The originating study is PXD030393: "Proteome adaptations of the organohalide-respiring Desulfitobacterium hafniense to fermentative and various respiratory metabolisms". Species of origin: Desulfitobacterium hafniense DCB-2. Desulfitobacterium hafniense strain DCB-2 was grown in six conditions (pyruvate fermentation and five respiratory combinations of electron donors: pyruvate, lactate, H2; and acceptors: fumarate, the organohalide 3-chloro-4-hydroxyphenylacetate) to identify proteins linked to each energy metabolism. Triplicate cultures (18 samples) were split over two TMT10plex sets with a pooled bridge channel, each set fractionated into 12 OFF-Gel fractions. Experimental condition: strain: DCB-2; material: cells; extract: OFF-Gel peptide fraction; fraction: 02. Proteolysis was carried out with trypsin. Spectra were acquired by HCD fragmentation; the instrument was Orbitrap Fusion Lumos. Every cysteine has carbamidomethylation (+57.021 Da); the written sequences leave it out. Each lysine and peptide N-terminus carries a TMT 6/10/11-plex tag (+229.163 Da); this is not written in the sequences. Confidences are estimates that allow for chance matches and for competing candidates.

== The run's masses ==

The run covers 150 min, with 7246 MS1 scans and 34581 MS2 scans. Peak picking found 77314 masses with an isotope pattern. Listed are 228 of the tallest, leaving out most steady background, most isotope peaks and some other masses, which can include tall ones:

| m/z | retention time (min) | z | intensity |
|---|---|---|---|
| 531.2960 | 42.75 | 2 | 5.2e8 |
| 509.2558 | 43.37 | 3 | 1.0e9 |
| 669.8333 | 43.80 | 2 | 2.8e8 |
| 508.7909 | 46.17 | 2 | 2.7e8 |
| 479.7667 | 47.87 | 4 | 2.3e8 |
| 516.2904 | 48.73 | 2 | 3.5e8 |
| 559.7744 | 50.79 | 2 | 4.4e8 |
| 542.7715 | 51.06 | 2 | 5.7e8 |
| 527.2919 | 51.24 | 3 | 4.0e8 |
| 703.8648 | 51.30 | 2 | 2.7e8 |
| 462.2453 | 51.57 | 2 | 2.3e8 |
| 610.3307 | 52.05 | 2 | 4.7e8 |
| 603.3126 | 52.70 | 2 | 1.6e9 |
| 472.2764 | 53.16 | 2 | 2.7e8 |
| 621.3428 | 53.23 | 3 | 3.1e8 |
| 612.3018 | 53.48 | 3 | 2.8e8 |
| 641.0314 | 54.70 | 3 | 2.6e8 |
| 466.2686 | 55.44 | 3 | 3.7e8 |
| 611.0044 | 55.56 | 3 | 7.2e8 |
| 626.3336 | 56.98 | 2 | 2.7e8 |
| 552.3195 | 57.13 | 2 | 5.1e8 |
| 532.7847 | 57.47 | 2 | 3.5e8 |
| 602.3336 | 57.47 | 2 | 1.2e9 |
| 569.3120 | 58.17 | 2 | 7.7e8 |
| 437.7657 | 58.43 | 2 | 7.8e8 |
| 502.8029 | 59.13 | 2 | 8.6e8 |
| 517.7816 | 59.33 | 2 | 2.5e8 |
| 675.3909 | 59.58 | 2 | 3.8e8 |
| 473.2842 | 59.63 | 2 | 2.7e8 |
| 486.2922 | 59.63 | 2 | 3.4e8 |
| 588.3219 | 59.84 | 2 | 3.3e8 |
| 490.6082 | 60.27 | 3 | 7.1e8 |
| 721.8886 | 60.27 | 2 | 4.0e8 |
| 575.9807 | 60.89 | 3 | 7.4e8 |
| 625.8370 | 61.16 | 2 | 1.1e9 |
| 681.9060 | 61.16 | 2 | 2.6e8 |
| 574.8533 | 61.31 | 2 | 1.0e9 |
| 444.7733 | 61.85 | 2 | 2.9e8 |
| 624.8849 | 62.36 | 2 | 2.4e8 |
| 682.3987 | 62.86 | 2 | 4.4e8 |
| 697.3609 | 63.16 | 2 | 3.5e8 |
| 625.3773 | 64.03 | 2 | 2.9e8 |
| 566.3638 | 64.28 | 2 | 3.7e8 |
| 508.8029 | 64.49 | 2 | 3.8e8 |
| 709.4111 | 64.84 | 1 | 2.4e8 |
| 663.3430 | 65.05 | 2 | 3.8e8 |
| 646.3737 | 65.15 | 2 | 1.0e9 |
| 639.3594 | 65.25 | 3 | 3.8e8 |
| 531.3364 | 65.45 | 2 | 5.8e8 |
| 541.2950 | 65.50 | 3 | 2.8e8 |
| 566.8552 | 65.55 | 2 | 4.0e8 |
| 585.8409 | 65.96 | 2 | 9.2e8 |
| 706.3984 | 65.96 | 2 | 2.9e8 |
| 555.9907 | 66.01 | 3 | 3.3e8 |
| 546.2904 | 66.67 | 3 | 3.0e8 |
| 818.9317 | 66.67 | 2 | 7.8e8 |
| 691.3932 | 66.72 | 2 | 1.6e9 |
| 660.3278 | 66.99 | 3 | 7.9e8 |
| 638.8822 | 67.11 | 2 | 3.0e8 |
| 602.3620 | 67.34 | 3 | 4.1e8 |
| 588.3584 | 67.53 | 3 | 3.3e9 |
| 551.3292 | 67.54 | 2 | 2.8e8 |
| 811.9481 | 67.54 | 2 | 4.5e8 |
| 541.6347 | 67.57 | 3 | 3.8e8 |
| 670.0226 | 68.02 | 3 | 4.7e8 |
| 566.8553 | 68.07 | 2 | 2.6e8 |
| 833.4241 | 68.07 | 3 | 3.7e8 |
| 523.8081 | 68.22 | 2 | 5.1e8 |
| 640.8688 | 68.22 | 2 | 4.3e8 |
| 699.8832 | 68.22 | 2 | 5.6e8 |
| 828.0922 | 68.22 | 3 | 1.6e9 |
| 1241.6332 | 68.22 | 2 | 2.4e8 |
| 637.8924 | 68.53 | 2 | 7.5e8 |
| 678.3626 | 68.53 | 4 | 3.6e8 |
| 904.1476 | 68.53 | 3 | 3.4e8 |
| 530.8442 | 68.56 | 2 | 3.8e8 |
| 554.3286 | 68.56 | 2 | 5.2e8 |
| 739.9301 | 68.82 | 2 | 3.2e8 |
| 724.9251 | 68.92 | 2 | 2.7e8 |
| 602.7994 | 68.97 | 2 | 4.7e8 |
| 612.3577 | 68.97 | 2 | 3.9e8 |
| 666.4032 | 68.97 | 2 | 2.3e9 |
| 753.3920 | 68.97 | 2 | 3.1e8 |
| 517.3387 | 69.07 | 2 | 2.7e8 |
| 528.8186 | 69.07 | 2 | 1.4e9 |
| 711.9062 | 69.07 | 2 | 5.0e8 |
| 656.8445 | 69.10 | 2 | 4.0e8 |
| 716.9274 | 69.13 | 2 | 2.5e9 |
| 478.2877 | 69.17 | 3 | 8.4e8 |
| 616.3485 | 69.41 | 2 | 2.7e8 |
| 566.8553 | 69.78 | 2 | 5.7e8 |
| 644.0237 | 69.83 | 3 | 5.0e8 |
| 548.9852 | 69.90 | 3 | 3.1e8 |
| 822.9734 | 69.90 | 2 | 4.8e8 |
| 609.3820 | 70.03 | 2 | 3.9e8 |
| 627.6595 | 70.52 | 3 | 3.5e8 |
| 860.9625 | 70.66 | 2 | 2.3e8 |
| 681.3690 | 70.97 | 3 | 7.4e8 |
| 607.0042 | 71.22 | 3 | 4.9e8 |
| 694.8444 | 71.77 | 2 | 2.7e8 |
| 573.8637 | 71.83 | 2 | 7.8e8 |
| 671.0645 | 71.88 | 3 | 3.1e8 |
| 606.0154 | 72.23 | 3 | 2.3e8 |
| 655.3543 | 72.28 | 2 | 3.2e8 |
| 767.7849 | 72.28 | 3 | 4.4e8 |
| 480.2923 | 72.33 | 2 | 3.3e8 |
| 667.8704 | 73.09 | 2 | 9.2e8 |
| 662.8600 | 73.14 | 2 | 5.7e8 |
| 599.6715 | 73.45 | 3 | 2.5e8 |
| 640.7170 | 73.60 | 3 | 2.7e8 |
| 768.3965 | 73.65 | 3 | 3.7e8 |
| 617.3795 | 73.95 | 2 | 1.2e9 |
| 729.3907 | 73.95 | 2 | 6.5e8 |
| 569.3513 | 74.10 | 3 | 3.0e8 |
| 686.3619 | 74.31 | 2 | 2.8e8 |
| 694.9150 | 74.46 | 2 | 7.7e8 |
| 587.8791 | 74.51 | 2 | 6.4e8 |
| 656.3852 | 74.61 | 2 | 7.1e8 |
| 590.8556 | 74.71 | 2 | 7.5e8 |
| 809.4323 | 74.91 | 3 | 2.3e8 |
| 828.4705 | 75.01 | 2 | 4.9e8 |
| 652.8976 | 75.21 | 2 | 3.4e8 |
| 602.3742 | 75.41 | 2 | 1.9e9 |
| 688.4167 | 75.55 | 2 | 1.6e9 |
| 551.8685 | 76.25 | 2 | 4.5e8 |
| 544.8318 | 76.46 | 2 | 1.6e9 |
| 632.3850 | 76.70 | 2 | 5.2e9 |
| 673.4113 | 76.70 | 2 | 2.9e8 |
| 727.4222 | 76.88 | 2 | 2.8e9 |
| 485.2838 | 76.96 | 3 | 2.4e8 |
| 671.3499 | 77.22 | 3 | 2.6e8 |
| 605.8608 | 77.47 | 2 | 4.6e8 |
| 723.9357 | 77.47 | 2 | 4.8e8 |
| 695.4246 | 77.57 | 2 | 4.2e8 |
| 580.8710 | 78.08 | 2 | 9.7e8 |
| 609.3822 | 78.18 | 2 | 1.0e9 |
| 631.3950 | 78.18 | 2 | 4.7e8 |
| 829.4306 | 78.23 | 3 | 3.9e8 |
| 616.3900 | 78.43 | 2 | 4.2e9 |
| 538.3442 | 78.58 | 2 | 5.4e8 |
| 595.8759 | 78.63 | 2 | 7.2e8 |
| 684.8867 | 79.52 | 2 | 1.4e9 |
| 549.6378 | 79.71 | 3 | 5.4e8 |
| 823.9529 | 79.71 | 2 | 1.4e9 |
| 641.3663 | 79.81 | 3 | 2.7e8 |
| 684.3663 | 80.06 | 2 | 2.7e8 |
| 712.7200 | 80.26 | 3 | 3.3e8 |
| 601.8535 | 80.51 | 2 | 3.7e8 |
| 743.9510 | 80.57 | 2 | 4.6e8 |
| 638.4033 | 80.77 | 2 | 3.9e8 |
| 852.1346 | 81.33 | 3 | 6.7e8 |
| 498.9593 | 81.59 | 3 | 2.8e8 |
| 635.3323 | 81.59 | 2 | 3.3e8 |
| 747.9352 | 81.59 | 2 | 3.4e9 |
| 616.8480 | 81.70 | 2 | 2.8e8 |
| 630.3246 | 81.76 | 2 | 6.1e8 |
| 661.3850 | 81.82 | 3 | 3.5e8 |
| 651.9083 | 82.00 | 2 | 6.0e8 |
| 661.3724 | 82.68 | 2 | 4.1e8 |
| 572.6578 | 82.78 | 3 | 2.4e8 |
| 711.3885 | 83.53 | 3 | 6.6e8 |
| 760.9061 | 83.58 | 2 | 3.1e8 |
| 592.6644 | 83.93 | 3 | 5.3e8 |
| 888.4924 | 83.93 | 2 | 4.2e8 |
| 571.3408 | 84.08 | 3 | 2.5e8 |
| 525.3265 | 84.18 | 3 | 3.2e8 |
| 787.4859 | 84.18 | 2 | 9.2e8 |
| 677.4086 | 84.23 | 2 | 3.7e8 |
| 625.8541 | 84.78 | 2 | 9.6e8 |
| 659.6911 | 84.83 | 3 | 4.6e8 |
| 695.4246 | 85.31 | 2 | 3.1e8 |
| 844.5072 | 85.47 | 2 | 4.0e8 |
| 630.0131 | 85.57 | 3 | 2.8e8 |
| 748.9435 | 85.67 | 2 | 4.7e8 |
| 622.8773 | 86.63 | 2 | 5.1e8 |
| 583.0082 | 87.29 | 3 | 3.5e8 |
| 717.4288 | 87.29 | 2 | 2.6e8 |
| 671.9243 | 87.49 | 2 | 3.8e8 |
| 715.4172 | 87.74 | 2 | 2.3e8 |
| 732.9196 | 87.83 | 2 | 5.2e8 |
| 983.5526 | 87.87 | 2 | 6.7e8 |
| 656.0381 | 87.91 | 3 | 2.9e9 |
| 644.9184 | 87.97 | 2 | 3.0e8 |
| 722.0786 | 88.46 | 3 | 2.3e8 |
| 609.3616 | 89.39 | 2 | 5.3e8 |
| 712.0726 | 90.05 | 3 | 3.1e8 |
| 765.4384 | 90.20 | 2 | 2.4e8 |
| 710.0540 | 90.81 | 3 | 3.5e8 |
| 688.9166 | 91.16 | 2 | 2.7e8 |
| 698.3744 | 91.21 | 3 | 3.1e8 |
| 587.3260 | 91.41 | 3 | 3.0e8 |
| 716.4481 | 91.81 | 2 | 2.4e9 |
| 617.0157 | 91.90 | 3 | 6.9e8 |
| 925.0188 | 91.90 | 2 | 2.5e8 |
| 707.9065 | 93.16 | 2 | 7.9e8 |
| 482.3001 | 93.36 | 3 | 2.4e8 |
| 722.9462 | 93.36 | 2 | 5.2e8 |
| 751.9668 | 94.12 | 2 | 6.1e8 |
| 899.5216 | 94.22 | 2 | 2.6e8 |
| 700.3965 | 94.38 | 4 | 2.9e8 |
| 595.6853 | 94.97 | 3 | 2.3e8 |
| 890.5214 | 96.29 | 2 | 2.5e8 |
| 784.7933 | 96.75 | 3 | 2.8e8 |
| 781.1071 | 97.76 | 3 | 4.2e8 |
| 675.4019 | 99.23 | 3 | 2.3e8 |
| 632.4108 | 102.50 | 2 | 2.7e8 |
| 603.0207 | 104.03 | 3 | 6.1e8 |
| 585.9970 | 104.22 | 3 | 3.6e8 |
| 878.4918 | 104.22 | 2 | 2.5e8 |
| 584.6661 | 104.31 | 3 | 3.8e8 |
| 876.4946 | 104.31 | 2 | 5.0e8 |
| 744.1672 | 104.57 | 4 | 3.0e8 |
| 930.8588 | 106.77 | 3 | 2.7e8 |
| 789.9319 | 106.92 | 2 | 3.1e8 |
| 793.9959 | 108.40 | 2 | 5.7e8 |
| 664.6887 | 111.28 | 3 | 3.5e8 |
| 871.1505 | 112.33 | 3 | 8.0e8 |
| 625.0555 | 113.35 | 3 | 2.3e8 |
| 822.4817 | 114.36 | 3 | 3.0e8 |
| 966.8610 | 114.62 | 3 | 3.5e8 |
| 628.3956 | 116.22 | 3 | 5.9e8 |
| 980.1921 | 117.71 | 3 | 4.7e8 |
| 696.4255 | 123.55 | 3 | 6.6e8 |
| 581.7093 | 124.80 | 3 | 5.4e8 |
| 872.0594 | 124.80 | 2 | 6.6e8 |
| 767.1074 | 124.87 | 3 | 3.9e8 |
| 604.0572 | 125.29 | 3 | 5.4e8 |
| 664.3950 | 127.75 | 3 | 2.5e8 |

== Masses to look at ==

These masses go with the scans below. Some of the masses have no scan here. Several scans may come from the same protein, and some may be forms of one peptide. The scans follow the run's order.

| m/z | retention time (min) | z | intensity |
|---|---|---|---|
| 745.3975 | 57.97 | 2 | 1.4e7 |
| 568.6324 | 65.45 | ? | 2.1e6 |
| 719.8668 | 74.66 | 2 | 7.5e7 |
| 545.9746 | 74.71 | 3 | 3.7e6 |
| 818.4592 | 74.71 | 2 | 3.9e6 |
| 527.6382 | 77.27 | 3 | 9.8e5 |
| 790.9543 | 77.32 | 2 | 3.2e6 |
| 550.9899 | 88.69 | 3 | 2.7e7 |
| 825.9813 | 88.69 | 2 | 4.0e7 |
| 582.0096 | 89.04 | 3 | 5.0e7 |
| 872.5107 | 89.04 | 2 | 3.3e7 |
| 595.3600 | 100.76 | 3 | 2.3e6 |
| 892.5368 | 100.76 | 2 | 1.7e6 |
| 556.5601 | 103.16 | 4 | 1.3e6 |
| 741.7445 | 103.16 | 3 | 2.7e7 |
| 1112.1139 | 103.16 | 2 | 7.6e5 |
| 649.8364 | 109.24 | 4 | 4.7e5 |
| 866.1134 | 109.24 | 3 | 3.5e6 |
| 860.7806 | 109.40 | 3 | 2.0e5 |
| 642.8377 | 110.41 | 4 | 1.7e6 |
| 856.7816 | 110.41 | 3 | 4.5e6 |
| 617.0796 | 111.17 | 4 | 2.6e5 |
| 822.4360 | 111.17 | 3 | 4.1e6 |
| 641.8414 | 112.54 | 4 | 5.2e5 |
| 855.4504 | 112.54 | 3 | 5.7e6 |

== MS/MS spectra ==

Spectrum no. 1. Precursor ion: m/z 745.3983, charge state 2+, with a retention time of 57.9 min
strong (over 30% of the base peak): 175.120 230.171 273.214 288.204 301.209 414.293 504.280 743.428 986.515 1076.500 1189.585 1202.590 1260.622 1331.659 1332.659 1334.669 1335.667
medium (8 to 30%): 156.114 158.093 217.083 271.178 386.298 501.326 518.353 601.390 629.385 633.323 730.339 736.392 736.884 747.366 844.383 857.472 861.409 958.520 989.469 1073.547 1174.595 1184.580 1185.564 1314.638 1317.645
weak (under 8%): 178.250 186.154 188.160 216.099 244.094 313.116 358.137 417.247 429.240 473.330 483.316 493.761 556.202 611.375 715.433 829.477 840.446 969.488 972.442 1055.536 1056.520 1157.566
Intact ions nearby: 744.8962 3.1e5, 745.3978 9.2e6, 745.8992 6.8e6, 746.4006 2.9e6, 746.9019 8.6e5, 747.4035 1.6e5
Match: ALSQNNESEIR [99%]
From: RNA polymerase, sigma 54 subunit, RpoN (Dhaf_4719, B8FXW3)
Peak labels:
175.120 y1
288.204 y2
417.247 y3
504.280 y4
633.323 y5
747.366 y6
861.409 y7
989.469 y8
1076.500 y9
1189.585 y10
301.209 b1
414.293 b2
501.326 b3
629.385 b4
743.428 b5
857.472 b6
986.515 b7
1073.547 b8
1202.590 b9
158.093 y1-NH3
271.178 y2-NH3
730.339 y6-NH3
844.383 y7-NH3
972.442 y8-NH3
483.316 b3-H2O
611.375 b4-H2O
840.446 b6-NH3
969.488 b7-NH3
1055.536 b8-H2O
1056.520 b8-NH3
1184.580 b9-H2O
1185.564 b9-NH3
273.214 a1
386.298 a2
473.330 a3
601.390 a4
715.433 a5
829.477 a6
958.520 a7
1174.595 a9
736.392 precursor-H2O++
736.884 precursor-NH3++
216.099 SQ internal
217.083 ES internal
244.094 NE internal
358.137 NNE internal
230.171 tag ion

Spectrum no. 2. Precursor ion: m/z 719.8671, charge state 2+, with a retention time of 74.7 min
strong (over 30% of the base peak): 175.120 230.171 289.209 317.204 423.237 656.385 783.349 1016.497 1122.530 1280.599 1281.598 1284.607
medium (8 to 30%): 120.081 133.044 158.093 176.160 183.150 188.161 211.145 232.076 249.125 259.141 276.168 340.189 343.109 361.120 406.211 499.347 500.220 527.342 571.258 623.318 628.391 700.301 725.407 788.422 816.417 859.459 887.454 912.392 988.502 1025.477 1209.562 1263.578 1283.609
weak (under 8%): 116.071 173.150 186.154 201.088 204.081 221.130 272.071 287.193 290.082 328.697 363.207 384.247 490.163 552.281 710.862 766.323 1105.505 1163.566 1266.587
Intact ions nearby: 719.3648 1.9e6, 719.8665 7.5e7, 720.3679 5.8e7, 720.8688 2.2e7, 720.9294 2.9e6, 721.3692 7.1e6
Match: SPIECAEFTR [99%]
From: Peptidase M29 aminopeptidase II (Dhaf_2902, B8FYK2)
Peak labels:
175.120 y1
276.168 y2
423.237 y3
552.281 y4
623.318 y5
783.349 y6
912.392 y7
1025.477 y8
1122.530 y9
317.204 b1
527.342 b3
656.385 b4
816.417 b5
887.454 b6
1016.497 b7
1163.566 b8
158.093 y1-NH3
259.141 y2-NH3
406.211 y3-NH3
766.323 y6-NH3
1105.505 y9-NH3
289.209 a1
499.347 a3
628.391 a4
788.422 a5
859.459 a6
988.502 a7
710.862 precursor-H2O++
183.150 PI-CO internal
201.088 AE internal
204.081 CA-CO internal
211.145 PI internal
221.130 FT-CO internal
232.076 CA internal
249.125 FT internal
272.071 EC-H2O internal
290.082 EC internal
340.189 PIE internal
343.109 ECA-H2O internal
361.120 ECA internal
490.163 ECAE internal
500.220 PIEC internal
571.258 PIECA internal
700.301 PIECAE internal
120.081 imm F
133.044 imm C(cam)
230.171 tag ion

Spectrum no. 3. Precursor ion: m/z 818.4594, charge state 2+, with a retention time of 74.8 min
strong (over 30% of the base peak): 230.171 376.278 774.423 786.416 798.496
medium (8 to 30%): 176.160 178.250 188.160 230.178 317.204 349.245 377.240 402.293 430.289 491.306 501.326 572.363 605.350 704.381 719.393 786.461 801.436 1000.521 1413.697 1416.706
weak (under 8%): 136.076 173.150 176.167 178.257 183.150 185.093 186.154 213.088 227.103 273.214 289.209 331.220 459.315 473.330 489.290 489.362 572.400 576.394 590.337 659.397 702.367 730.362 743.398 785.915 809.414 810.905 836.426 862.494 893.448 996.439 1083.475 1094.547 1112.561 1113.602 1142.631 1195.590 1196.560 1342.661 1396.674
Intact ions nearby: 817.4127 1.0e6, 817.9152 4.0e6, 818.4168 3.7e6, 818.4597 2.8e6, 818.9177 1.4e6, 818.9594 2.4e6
Match: SIAASDPELM[+15.9949]K [99%]
From: Peptidase M29 aminopeptidase II (Dhaf_2902, B8FYK2)
Peak labels:
376.278 y1
862.494 y5
317.204 b1
430.289 b2
501.326 b3
572.363 b4
659.397 b5
774.423 b6
1000.521 b8
1113.602 b9
459.315 y2-CH4SO
572.400 y3-CH4SO
798.496 y5-CH4SO
1142.631 y9-CH4SO
289.209 a1
402.293 a2
473.330 a3
786.461 precursor-CH4SO++
230.171 tag ion

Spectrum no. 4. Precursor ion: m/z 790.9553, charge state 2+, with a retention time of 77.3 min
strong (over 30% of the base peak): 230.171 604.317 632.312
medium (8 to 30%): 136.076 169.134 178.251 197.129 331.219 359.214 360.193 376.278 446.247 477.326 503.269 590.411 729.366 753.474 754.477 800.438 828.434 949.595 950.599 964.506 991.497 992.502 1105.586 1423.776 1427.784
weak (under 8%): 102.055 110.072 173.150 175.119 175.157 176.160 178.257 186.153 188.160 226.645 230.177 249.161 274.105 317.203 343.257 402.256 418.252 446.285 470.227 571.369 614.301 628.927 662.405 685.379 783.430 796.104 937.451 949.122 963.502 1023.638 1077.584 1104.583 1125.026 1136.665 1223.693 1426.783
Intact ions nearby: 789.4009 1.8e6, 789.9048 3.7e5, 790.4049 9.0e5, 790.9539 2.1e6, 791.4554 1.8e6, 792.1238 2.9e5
Match: ESGEPVYLTK [99%]
From: Antitoxin (Dhaf_2330, B8FTC7)
Peak labels:
376.278 y1
477.326 y2
590.411 y3
753.474 y4
949.595 y6
359.214 b1
446.247 b2
503.269 b3
632.312 b4
729.366 b5
828.434 b6
991.497 b7
1104.583 b8
614.301 b4-H2O
331.219 a1
418.252 a2
604.317 a4
800.438 a6
963.502 a7
274.105 SGE internal
360.193 PVY internal
102.055 imm E
136.076 imm Y
230.171 tag ion

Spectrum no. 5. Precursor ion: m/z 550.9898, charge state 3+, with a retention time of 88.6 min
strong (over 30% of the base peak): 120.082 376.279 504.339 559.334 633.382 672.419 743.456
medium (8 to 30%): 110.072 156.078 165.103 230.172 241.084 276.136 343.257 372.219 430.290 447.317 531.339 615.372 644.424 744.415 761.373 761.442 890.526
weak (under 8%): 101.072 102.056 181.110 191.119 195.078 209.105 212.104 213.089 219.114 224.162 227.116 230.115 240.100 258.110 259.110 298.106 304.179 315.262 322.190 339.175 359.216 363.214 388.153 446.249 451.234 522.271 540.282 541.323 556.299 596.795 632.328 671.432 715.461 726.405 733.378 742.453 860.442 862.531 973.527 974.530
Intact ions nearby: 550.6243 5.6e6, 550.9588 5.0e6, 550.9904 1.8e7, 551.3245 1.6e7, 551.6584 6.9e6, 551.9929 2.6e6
Match: ISEIAFQEGAK [99%]
From: Peptidase M29 aminopeptidase II (Dhaf_2902, B8FYK2)
Peak labels:
376.279 y1
447.317 y2
224.162 y2++
504.339 y3
633.382 y4
761.442 y5
343.257 b1
430.290 b2
559.334 b3
672.419 b4
743.456 b5
890.526 b6
615.372 y4-H2O
744.415 y5-NH3
372.219 y5-H2O++
446.249 y6-NH3++
541.323 b3-H2O
315.262 a1
531.339 a3
644.424 a4
715.461 a5
862.531 a6
191.119 AF-CO internal
219.114 AF internal
230.115 QE-CO internal
240.100 QE-H2O internal
258.110 QE internal
276.136 FQ internal
101.072 imm Q
102.056 imm E
120.082 imm F
230.172 tag ion

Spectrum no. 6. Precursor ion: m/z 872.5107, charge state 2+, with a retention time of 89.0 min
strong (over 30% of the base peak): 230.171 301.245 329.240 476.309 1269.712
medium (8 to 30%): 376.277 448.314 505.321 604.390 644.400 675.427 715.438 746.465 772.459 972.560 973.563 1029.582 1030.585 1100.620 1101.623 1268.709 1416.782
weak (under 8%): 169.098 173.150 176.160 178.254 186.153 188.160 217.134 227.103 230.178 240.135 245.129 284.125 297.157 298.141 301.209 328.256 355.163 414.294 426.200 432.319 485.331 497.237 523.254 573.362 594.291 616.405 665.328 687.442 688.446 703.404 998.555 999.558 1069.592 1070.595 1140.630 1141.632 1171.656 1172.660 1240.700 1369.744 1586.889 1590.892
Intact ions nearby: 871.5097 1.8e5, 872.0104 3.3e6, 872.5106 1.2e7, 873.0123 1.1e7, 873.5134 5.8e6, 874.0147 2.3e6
Match: VFPAAGPEAAVEK [99%]
From: Peptidase M29 aminopeptidase II (Dhaf_2902, B8FYK2)
Peak labels:
376.277 y1
505.321 y2
604.390 y3
675.427 y4
746.465 y5
972.560 y7
1029.582 y8
1100.620 y9
1171.656 y10
1268.709 y11
329.240 b1
476.309 b2
573.362 b3
644.400 b4
715.438 b5
772.459 b6
998.555 b8
1069.592 b9
1140.630 b10
301.245 a1
448.314 a2
616.405 a4
687.442 a5
169.098 PA internal
217.134 FP-CO internal
227.103 PE internal
240.135 PAA internal
245.129 FP internal
284.125 GPE internal
297.157 PAAG internal
298.141 PEA internal
355.163 AGPE internal
523.254 PAAGPE internal
230.171 tag ion
973.563 y7 isotope
999.558 b8 isotope
1030.585 y8 isotope
1172.660 y10 isotope

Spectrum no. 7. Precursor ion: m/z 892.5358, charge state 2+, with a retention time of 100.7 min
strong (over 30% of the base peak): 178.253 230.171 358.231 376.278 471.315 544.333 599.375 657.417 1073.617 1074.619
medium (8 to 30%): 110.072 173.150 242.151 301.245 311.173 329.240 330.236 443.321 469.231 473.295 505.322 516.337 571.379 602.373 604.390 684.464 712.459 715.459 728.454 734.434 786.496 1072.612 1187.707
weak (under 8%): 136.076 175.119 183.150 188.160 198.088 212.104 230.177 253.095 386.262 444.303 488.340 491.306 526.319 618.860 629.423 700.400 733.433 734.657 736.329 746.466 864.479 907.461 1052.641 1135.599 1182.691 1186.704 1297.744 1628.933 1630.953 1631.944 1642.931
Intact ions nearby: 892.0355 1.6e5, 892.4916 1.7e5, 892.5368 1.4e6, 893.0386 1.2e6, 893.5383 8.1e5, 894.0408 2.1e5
Match: QLQLPLEEVEK [99%]
From: RNA polymerase, sigma 54 subunit, RpoN (Dhaf_4719, B8FXW3)
Peak labels:
376.278 y1
505.322 y2
604.390 y3
733.433 y4
1072.612 y7
358.231 b1
471.315 b2
599.375 b3
712.459 b4
330.236 a1
443.321 a2
571.379 a3
684.464 a4
469.231 PLEE internal
230.171 tag ion

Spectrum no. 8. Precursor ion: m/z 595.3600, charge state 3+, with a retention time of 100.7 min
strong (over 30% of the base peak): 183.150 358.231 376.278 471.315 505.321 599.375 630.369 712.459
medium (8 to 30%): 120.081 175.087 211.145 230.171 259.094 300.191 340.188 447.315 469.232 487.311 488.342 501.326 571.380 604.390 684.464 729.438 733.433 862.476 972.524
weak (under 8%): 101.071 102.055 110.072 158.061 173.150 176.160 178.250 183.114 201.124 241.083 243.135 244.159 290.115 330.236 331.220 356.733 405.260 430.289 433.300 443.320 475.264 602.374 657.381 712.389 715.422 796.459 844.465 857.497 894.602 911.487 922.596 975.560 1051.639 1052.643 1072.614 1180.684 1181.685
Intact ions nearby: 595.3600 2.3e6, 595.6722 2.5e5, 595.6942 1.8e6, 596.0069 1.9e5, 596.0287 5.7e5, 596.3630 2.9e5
The same neutral mass as scan 7, in a different charge state and at about the same time. Shared peaks include scan 7's b2, b3, b4, y1, y2, y3, y4 and y7.
Match: QLQLPLEEVEK [99%]
From: RNA polymerase, sigma 54 subunit, RpoN (Dhaf_4719, B8FXW3)
Peak labels:
376.278 y1
505.321 y2
604.390 y3
733.433 y4
862.476 y5
975.560 y6
1072.614 y7
657.381 y9++
358.231 b1
471.315 b2
599.375 b3
712.459 b4
922.596 b6
1051.639 b7
1180.684 b8
487.311 y2-H2O
244.159 y2-H2O++
715.422 y4-H2O
844.465 y5-H2O
330.236 a1
443.320 a2
571.380 a3
684.464 a4
894.602 a6
183.150 LP-CO internal
211.145 LP internal
241.083 EE-H2O internal
243.135 LE internal
259.094 EE internal
340.188 PLE internal
469.232 PLEE internal
101.071 imm Q
102.055 imm E
230.171 tag ion
1181.685 b8 isotope

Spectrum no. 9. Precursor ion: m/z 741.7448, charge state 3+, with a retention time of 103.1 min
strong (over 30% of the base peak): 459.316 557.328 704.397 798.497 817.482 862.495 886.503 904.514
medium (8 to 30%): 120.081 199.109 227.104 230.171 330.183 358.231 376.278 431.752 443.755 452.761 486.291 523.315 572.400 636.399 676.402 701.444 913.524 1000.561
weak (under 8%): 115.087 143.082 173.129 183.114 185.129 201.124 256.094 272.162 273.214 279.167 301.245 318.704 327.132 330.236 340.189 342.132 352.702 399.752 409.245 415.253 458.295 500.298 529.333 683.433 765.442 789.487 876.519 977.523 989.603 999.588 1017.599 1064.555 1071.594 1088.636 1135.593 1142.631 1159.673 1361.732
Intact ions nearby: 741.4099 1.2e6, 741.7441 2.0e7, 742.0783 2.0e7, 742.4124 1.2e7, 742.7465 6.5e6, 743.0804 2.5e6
Relative to scan 3, the neutral mass is about 587.31 Da heavier. The peaks in common include that scan's y1 and y5. Shifted by that mass: scan 3's b1 to 904.514 (b7 here), b2 to 1017.599 (b8 here), b3 to 1088.636 (b9 here), b4 to 1159.673 (b10 here), b6 to 1361.732 (b12 here).
Match: QGAAFLSIAASDPELM[+15.9949]K [99%]
From: Peptidase M29 aminopeptidase II (Dhaf_2902, B8FYK2)
Peak labels:
376.278 y1
523.315 y2
636.399 y3
318.704 y3++
765.442 y4
862.495 y5
431.752 y5++
977.523 y6
1064.555 y7
1135.593 y8
358.231 b1
415.253 b2
486.291 b3
557.328 b4
704.397 b5
817.482 b6
904.514 b7
1017.599 b8
1088.636 b9
1159.673 b10
1361.732 b12
459.316 y2-CH4SO
572.400 y3-CH4SO
701.444 y4-CH4SO
798.497 y5-CH4SO
399.752 y5-CH4SO++
913.524 y6-CH4SO
1000.561 y7-CH4SO
1071.594 y8-CH4SO
1142.631 y9-CH4SO
886.503 b7-H2O
999.588 b8-H2O
330.236 a1
458.295 a3
529.333 a4
676.402 a5
789.487 a6
876.519 a7
989.603 a8
115.087 AA-CO internal
143.082 AA internal
173.129 LS-CO internal
183.114 LS-H2O internal
185.129 IA internal
199.109 PE-CO internal
201.124 LS internal
227.104 PE internal
272.162 SIA internal
340.189 PEL internal
342.132 DPE internal
120.081 imm F
230.171 tag ion

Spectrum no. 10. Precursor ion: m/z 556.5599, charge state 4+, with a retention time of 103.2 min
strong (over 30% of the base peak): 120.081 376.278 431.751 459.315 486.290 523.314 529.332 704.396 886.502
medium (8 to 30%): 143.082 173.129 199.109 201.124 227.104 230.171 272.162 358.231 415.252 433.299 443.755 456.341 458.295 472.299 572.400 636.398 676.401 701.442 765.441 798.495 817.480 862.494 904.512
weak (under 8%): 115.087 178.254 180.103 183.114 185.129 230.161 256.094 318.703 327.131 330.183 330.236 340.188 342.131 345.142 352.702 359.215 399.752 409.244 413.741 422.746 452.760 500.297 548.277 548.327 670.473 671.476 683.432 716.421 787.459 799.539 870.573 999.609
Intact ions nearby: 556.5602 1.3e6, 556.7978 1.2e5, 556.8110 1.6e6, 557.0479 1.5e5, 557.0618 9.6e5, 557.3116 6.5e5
Same neutral mass as scan 9, in a different charge state and at about the same time. The peaks in common include that scan's b7, y1, y2, y3, y3++, y4, y5 and y5++.
Match: QGAAFLSIAASDPELM[+15.9949]K [99%]
From: Peptidase M29 aminopeptidase II (Dhaf_2902, B8FYK2)
Peak labels:
376.278 y1
523.314 y2
636.398 y3
318.703 y3++
765.441 y4
862.494 y5
431.751 y5++
358.231 b1
415.252 b2
486.290 b3
704.396 b5
817.480 b6
904.512 b7
459.315 y2-CH4SO
572.400 y3-CH4SO
701.442 y4-CH4SO
798.495 y5-CH4SO
399.752 y5-CH4SO++
422.746 y5-H2O++
886.502 b7-H2O
330.236 a1
458.295 a3
676.401 a5
115.087 AA-CO internal
143.082 AA internal
173.129 LS-CO internal
183.114 LS-H2O internal
185.129 IA internal
199.109 PE-CO internal
201.124 LS internal
227.104 PE internal
272.162 SIA internal
340.188 PEL internal
342.131 DPE internal
345.142 AASD internal
120.081 imm F
230.171 tag ion

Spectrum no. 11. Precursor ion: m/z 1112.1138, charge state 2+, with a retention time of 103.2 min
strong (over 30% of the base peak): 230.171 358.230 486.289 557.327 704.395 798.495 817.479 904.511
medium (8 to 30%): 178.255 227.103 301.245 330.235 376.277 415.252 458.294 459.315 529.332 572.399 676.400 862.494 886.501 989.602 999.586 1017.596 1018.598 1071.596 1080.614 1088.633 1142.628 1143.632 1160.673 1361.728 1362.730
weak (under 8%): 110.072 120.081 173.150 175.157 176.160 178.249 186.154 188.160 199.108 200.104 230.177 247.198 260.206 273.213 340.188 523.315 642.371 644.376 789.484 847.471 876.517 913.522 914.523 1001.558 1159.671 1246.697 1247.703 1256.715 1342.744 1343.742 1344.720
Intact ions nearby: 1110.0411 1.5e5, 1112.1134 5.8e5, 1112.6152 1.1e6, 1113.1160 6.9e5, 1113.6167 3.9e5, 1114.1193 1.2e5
Same neutral mass as scan 9, in a different charge state and at about the same time. Recurring here: scan 9's b7, b8, b9, b10, b12, y1, y2 and y5.
Match: QGAAFLSIAASDPELM[+15.9949]K [99%]
From: Peptidase M29 aminopeptidase II (Dhaf_2902, B8FYK2)
Peak labels:
376.277 y1
523.315 y2
862.494 y5
358.230 b1
415.252 b2
486.289 b3
557.327 b4
704.395 b5
817.479 b6
904.511 b7
1017.596 b8
1088.633 b9
1159.671 b10
1246.697 b11
1361.728 b12
459.315 y2-CH4SO
572.399 y3-CH4SO
798.495 y5-CH4SO
913.522 y6-CH4SO
1071.596 y8-CH4SO
1142.628 y9-CH4SO
1342.744 y11-CH4SO
886.501 b7-H2O
999.586 b8-H2O
330.235 a1
458.294 a3
529.332 a4
676.400 a5
789.484 a6
876.517 a7
989.602 a8
199.108 PE-CO internal
200.104 GAA internal
227.103 PE internal
340.188 PEL internal
120.081 imm F
230.171 tag ion
914.523 y6-CH4SO isotope
1018.598 b8 isotope
1143.632 y9-CH4SO isotope
1160.673 b10 isotope
1247.703 b11 isotope

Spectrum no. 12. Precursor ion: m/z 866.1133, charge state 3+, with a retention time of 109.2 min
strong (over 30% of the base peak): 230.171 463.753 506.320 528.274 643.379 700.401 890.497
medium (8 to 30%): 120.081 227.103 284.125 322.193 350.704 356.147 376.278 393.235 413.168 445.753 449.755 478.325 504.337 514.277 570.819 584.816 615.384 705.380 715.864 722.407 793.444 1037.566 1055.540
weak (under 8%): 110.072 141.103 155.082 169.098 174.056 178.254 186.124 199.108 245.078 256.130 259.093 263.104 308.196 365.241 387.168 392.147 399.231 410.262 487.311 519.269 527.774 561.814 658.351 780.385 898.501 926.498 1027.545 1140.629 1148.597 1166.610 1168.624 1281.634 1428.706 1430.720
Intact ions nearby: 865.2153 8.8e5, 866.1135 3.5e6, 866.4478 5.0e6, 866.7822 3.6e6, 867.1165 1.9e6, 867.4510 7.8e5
Match: YLHGPEEIFDEFPAW[+31.9898]QK [90%]
From: Peptidase M29 aminopeptidase II (Dhaf_2902, B8FYK2)
Peak labels:
376.278 y1
504.337 y2
722.407 y3
793.444 y4
890.497 y5
445.753 y5++
1037.566 y6
1166.610 y7
1281.634 y8
1428.706 y9
393.235 b1
506.320 b2
643.379 b3
322.193 b3++
700.401 b4
350.704 b4++
399.231 b5++
926.498 b6
463.753 b6++
1055.540 b7
528.274 b7++
1168.624 b8
584.816 b8++
658.351 b9++
1430.720 b10
715.864 b10++
780.385 b11++
487.311 y2-NH3
705.380 y3-NH3
1148.597 y7-H2O
519.269 b7-H2O++
365.241 a1
478.325 a2
615.384 a3
898.501 a6
1027.545 a7
1140.629 a8
141.103 PA-CO internal
155.082 GP internal
169.098 PA internal
199.108 PE-CO internal
227.103 PE internal
245.078 DE internal
259.093 EE internal
263.104 FD internal
284.125 GPE internal
356.147 PEE internal
387.168 PAW[+31.9898] internal
392.147 FDE internal
413.168 GPEE internal
110.072 imm H
120.081 imm F
230.171 tag ion

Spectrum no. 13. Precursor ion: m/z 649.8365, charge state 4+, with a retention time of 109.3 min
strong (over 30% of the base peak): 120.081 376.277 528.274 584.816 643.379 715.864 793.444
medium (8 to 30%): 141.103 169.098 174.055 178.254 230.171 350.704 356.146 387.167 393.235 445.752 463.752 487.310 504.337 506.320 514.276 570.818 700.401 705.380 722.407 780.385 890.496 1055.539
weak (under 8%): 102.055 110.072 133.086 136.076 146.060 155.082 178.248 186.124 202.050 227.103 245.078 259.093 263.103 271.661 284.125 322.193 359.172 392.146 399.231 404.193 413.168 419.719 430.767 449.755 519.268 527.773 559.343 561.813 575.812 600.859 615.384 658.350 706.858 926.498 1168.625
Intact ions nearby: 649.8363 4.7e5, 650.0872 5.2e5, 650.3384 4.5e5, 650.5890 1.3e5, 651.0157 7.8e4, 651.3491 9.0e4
The same neutral mass as scan 12, in a different charge state and at about the same time. Recurring here: that scan's b10++, b11++, y1, y2, y3, y4, y5 and y5++.
Match: YLHGPEEIFDEFPAW[+31.9898]QK [90%]
From: Peptidase M29 aminopeptidase II (Dhaf_2902, B8FYK2)
Peak labels:
376.277 y1
504.337 y2
722.407 y3
793.444 y4
890.496 y5
445.752 y5++
393.235 b1
506.320 b2
643.379 b3
322.193 b3++
700.401 b4
350.704 b4++
399.231 b5++
926.498 b6
463.752 b6++
1055.539 b7
528.274 b7++
1168.625 b8
584.816 b8++
658.350 b9++
715.864 b10++
780.385 b11++
487.310 y2-NH3
705.380 y3-NH3
519.268 b7-H2O++
575.812 b8-H2O++
706.858 b10-H2O++
615.384 a3
141.103 PA-CO internal
155.082 GP internal
169.098 PA internal
227.103 PE internal
245.078 DE internal
259.093 EE internal
263.103 FD internal
284.125 GPE internal
356.146 PEE internal
387.167 PAW[+31.9898] internal
392.146 FDE internal
413.168 GPEE internal
102.055 imm E
110.072 imm H
120.081 imm F
136.076 imm Y
230.171 tag ion

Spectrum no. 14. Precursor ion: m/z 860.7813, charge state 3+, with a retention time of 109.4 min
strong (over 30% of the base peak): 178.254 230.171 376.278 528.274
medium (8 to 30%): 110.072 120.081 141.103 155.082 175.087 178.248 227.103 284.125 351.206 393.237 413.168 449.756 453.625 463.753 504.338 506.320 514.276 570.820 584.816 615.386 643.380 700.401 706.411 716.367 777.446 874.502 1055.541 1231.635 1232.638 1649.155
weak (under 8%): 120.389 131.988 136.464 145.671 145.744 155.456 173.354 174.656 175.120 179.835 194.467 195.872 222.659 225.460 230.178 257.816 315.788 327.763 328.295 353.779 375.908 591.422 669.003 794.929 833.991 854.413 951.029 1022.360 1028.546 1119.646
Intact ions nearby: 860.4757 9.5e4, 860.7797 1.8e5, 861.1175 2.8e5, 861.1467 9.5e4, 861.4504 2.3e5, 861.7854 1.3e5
Relative to scan 13, the neutral mass is about 15.99 Da lighter. Shared peaks include scan 13's b3, b4, b6++, b7, b7++, b8++, y1 and y2. Shifted by that mass: scan 13's y3 to 706.411, y4 to 777.446, y5 to 874.502.
Match: YLHGPEEIFDEFPAW[+15.9949]QK [90%]
From: Peptidase M29 aminopeptidase II (Dhaf_2902, B8FYK2)
Peak labels:
376.278 y1
504.338 y2
706.411 y3
777.446 y4
874.502 y5
393.237 b1
506.320 b2
643.380 b3
700.401 b4
463.753 b6++
1055.541 b7
528.274 b7++
584.816 b8++
615.386 a3
284.125 GPE internal
413.168 GPEE internal
110.072 imm H
120.081 imm F
230.171 tag ion

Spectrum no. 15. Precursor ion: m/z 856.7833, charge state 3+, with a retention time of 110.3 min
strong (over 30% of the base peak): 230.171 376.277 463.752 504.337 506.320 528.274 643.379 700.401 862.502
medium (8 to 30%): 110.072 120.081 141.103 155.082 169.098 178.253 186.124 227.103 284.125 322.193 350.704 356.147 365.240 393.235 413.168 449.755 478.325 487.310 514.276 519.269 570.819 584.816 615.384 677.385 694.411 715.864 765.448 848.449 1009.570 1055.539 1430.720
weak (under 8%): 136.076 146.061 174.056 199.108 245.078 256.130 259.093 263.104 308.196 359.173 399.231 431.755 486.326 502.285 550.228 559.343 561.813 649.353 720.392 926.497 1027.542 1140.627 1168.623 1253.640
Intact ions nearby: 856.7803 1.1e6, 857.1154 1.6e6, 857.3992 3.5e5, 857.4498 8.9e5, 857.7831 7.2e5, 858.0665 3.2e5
Relative to scan 14, this peptide measures about 11.99 Da lighter. The peaks in common include scan 14's b3, b4, b6++, b7, b7++, b8++, y1 and y2. Moved by the same mass: scan 14's y3 to 694.411, y4 to 765.448, y5 to 862.502.
Match: YLHGPEEIFDEFPAW[+3.9949]QK [90%]
From: Peptidase M29 aminopeptidase II (Dhaf_2902, B8FYK2)
Peak labels:
376.277 y1
504.337 y2
694.411 y3
765.448 y4
862.502 y5
431.755 y5++
1009.570 y6
1253.640 y8
393.235 b1
506.320 b2
643.379 b3
322.193 b3++
700.401 b4
350.704 b4++
399.231 b5++
926.497 b6
463.752 b6++
1055.539 b7
528.274 b7++
1168.623 b8
584.816 b8++
1430.720 b10
715.864 b10++
486.326 y2-H2O
487.310 y2-NH3
677.385 y3-NH3
519.269 b7-H2O++
365.240 a1
478.325 a2
615.384 a3
1027.542 a7
1140.627 a8
141.103 PA-CO internal
155.082 GP internal
169.098 PA internal
199.108 PE-CO internal
227.103 PE internal
245.078 DE internal
259.093 EE internal
263.104 FD internal
284.125 GPE internal
356.147 PEE internal
359.173 PAW[+3.9949] internal
413.168 GPEE internal
110.072 imm H
120.081 imm F
136.076 imm Y
230.171 tag ion

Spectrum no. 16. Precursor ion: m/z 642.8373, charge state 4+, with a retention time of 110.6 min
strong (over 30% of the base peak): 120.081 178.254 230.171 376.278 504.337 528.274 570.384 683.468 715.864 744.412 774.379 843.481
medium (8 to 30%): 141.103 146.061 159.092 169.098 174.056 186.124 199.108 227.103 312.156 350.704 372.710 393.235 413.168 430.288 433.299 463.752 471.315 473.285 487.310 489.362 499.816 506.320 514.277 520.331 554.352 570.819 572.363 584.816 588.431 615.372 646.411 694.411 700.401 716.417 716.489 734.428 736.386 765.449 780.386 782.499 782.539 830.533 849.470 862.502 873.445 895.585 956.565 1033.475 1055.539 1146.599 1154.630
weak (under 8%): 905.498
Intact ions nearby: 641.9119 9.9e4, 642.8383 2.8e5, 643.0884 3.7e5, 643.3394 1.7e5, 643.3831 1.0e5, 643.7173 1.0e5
Same neutral mass as scan 15, at another charge and at about the same time. Recurring here: scan 15's b7++, b8++, b10++, y1, y2, y3, y4 and y5.
Match: YLHGPEEIFDEFPAW[+3.9949]QK [90%]
From: Peptidase M29 aminopeptidase II (Dhaf_2902, B8FYK2)
Peak labels:
376.278 y1
504.337 y2
694.411 y3
765.449 y4
862.502 y5
393.235 b1
506.320 b2
700.401 b4
350.704 b4++
463.752 b6++
1055.539 b7
528.274 b7++
584.816 b8++
715.864 b10++
780.386 b11++
487.310 y2-NH3
413.168 GPEE internal
120.081 imm F
159.092 imm W
230.171 tag ion

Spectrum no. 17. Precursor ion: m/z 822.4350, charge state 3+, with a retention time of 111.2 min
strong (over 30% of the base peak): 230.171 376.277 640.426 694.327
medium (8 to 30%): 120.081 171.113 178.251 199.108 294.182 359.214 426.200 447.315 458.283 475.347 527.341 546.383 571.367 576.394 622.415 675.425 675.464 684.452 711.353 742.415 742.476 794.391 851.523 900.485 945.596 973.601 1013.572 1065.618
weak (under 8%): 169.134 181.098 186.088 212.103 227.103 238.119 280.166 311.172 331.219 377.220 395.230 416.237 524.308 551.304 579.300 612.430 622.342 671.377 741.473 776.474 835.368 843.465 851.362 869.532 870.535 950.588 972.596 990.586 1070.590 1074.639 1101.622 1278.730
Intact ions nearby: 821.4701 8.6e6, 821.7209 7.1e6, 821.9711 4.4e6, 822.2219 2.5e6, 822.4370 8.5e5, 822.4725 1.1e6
Match: FFFATGLGSEQGM[+15.9949]ATEGIK [99%]
From: RNA polymerase, sigma 54 subunit, RpoN (Dhaf_4719, B8FXW3)
Peak labels:
376.277 y1
546.383 y3
675.425 y4
776.474 y5
524.308 b2
671.377 b3
742.415 b4
843.465 b5
900.485 b6
1013.572 b7
1070.590 b8
120.081 imm F
230.171 tag ion
Looks chimeric with: EVILGQGSSAPPVTITQPTGFPTVEVAK (4+), giving y2 447.315, b2 458.283, b3 571.367, b4 684.452, b5 741.473, b6 869.532, y7 972.596

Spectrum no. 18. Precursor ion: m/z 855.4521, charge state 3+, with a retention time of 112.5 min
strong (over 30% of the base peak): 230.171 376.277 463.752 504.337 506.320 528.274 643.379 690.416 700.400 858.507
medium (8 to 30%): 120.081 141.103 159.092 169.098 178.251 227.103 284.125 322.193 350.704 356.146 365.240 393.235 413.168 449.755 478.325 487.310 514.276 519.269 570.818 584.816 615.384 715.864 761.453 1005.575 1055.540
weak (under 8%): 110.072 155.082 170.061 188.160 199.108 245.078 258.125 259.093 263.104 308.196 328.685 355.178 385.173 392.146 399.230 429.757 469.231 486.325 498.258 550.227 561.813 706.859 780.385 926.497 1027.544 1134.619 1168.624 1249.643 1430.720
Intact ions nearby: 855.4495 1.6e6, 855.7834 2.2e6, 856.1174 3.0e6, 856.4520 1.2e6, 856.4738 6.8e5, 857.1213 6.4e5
Relative to scan 16, the neutral mass is about 3.99 Da lighter. The peaks in common include scan 16's b6++, b7, b7++, b8++, b10++, b11++, y1 and y2. Shifted by that mass: that scan's y3 to 690.416, y4 to 761.453, y5 to 858.507.
Match: YLHGPEEIFDEFPAWQK [99%]
From: Peptidase M29 aminopeptidase II (Dhaf_2902, B8FYK2)
Peak labels:
376.277 y1
504.337 y2
690.416 y3
761.453 y4
858.507 y5
429.757 y5++
1005.575 y6
1134.619 y7
1249.643 y8
393.235 b1
506.320 b2
643.379 b3
322.193 b3++
700.400 b4
350.704 b4++
399.230 b5++
926.497 b6
463.752 b6++
1055.540 b7
528.274 b7++
1168.624 b8
584.816 b8++
1430.720 b10
715.864 b10++
780.385 b11++
486.325 y2-H2O
487.310 y2-NH3
519.269 b7-H2O++
706.859 b10-H2O++
365.240 a1
478.325 a2
615.384 a3
1027.544 a7
141.103 PA-CO internal
155.082 GP internal
169.098 PA internal
199.108 PE-CO internal
227.103 PE internal
245.078 DE internal
258.125 AW internal
259.093 EE internal
263.104 FD internal
284.125 GPE internal
355.178 PAW internal
356.146 PEE internal
392.146 FDE internal
413.168 GPEE internal
469.231 PEEI internal
110.072 imm H
120.081 imm F
159.092 imm W
230.171 tag ion

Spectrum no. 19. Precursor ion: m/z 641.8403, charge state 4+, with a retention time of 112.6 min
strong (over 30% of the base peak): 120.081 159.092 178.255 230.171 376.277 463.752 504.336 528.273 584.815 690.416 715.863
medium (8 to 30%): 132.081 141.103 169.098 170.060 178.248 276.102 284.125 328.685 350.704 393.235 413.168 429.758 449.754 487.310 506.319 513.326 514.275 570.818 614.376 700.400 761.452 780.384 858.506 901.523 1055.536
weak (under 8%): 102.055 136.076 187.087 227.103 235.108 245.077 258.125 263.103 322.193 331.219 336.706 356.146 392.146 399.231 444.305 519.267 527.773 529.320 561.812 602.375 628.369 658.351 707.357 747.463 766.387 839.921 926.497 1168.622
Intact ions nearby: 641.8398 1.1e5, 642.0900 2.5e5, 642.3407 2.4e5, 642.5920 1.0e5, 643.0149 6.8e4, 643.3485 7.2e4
The same neutral mass as scan 18, in a different charge state and at about the same time. The peaks in common include scan 18's b10++, b11++, y1, y2, y3, y4, y5 and y5++.
Match: YLHGPEEIFDEFPAWQK [99%]
From: Peptidase M29 aminopeptidase II (Dhaf_2902, B8FYK2)
Peak labels:
376.277 y1
504.336 y2
690.416 y3
761.452 y4
858.506 y5
429.758 y5++
393.235 b1
506.319 b2
322.193 b3++
700.400 b4
350.704 b4++
399.231 b5++
926.497 b6
463.752 b6++
1055.536 b7
528.273 b7++
1168.622 b8
584.815 b8++
658.351 b9++
715.863 b10++
780.384 b11++
487.310 y2-NH3
519.267 b7-H2O++
141.103 PA-CO internal
169.098 PA internal
227.103 PE internal
235.108 FD-CO internal
245.077 DE internal
258.125 AW internal
263.103 FD internal
284.125 GPE internal
356.146 PEE internal
392.146 FDE internal
413.168 GPEE internal
102.055 imm E
120.081 imm F
136.076 imm Y
159.092 imm W
230.171 tag ion

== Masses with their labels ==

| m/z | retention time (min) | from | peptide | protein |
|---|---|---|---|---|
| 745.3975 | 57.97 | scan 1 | ALSQNNESEIR | RNA polymerase, sigma 54 subunit, RpoN (B8FXW3) |
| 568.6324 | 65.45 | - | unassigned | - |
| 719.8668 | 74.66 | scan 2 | SPIECAEFTR | Peptidase M29 aminopeptidase II (B8FYK2) |
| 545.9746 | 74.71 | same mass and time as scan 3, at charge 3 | SIAASDPELM[+15.9949]K | Peptidase M29 aminopeptidase II (B8FYK2) |
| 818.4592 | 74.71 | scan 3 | SIAASDPELM[+15.9949]K | Peptidase M29 aminopeptidase II (B8FYK2) |
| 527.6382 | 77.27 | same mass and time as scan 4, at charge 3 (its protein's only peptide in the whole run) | ESGEPVYLTK | Antitoxin (B8FTC7) (rests on one peptide) |
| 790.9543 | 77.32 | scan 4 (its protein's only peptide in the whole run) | ESGEPVYLTK | Antitoxin (B8FTC7) (rests on one peptide) |
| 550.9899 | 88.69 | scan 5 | ISEIAFQEGAK | Peptidase M29 aminopeptidase II (B8FYK2) |
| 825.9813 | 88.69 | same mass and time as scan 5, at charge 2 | ISEIAFQEGAK | Peptidase M29 aminopeptidase II (B8FYK2) |
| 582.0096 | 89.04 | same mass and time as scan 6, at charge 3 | VFPAAGPEAAVEK | Peptidase M29 aminopeptidase II (B8FYK2) |
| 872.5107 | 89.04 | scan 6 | VFPAAGPEAAVEK | Peptidase M29 aminopeptidase II (B8FYK2) |
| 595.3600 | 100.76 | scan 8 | QLQLPLEEVEK | RNA polymerase, sigma 54 subunit, RpoN (B8FXW3) |
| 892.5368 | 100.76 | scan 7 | QLQLPLEEVEK | RNA polymerase, sigma 54 subunit, RpoN (B8FXW3) |
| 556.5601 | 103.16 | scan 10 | QGAAFLSIAASDPELM[+15.9949]K | Peptidase M29 aminopeptidase II (B8FYK2) |
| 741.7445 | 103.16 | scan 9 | QGAAFLSIAASDPELM[+15.9949]K | Peptidase M29 aminopeptidase II (B8FYK2) |
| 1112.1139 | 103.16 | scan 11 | QGAAFLSIAASDPELM[+15.9949]K | Peptidase M29 aminopeptidase II (B8FYK2) |
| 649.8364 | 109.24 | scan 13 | YLHGPEEIFDEFPAW[+31.9898]QK | Peptidase M29 aminopeptidase II (B8FYK2) |
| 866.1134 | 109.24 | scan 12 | YLHGPEEIFDEFPAW[+31.9898]QK | Peptidase M29 aminopeptidase II (B8FYK2) |
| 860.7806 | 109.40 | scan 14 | YLHGPEEIFDEFPAW[+15.9949]QK | Peptidase M29 aminopeptidase II (B8FYK2) |
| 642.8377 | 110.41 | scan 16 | YLHGPEEIFDEFPAW[+3.9949]QK | Peptidase M29 aminopeptidase II (B8FYK2) |
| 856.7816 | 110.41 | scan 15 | YLHGPEEIFDEFPAW[+3.9949]QK | Peptidase M29 aminopeptidase II (B8FYK2) |
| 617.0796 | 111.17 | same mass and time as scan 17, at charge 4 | FFFATGLGSEQGM[+15.9949]ATEGIK | RNA polymerase, sigma 54 subunit, RpoN (B8FXW3) |
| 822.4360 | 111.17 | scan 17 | FFFATGLGSEQGM[+15.9949]ATEGIK | RNA polymerase, sigma 54 subunit, RpoN (B8FXW3) |
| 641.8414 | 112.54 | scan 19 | YLHGPEEIFDEFPAWQK | Peptidase M29 aminopeptidase II (B8FYK2) |
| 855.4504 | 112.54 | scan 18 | YLHGPEEIFDEFPAWQK | Peptidase M29 aminopeptidase II (B8FYK2) |

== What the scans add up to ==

- Scans 1, 7, 8 and 17: 3 peptides of RNA polymerase, sigma 54 subunit, RpoN (Dhaf_4719, B8FXW3). These scans cover residues 163-173, 299-309 and 394-412 of its 467 residues.
- Scans 2, 3, 5, 6, 9, 10, 11, 12, 13, 14, 15, 16, 18 and 19: 6 peptides of Peptidase M29 aminopeptidase II (Dhaf_2902, B8FYK2). These scans cover residues 30-39, 41-51, 67-83, 92-108 and 154-166 of its 409 residues.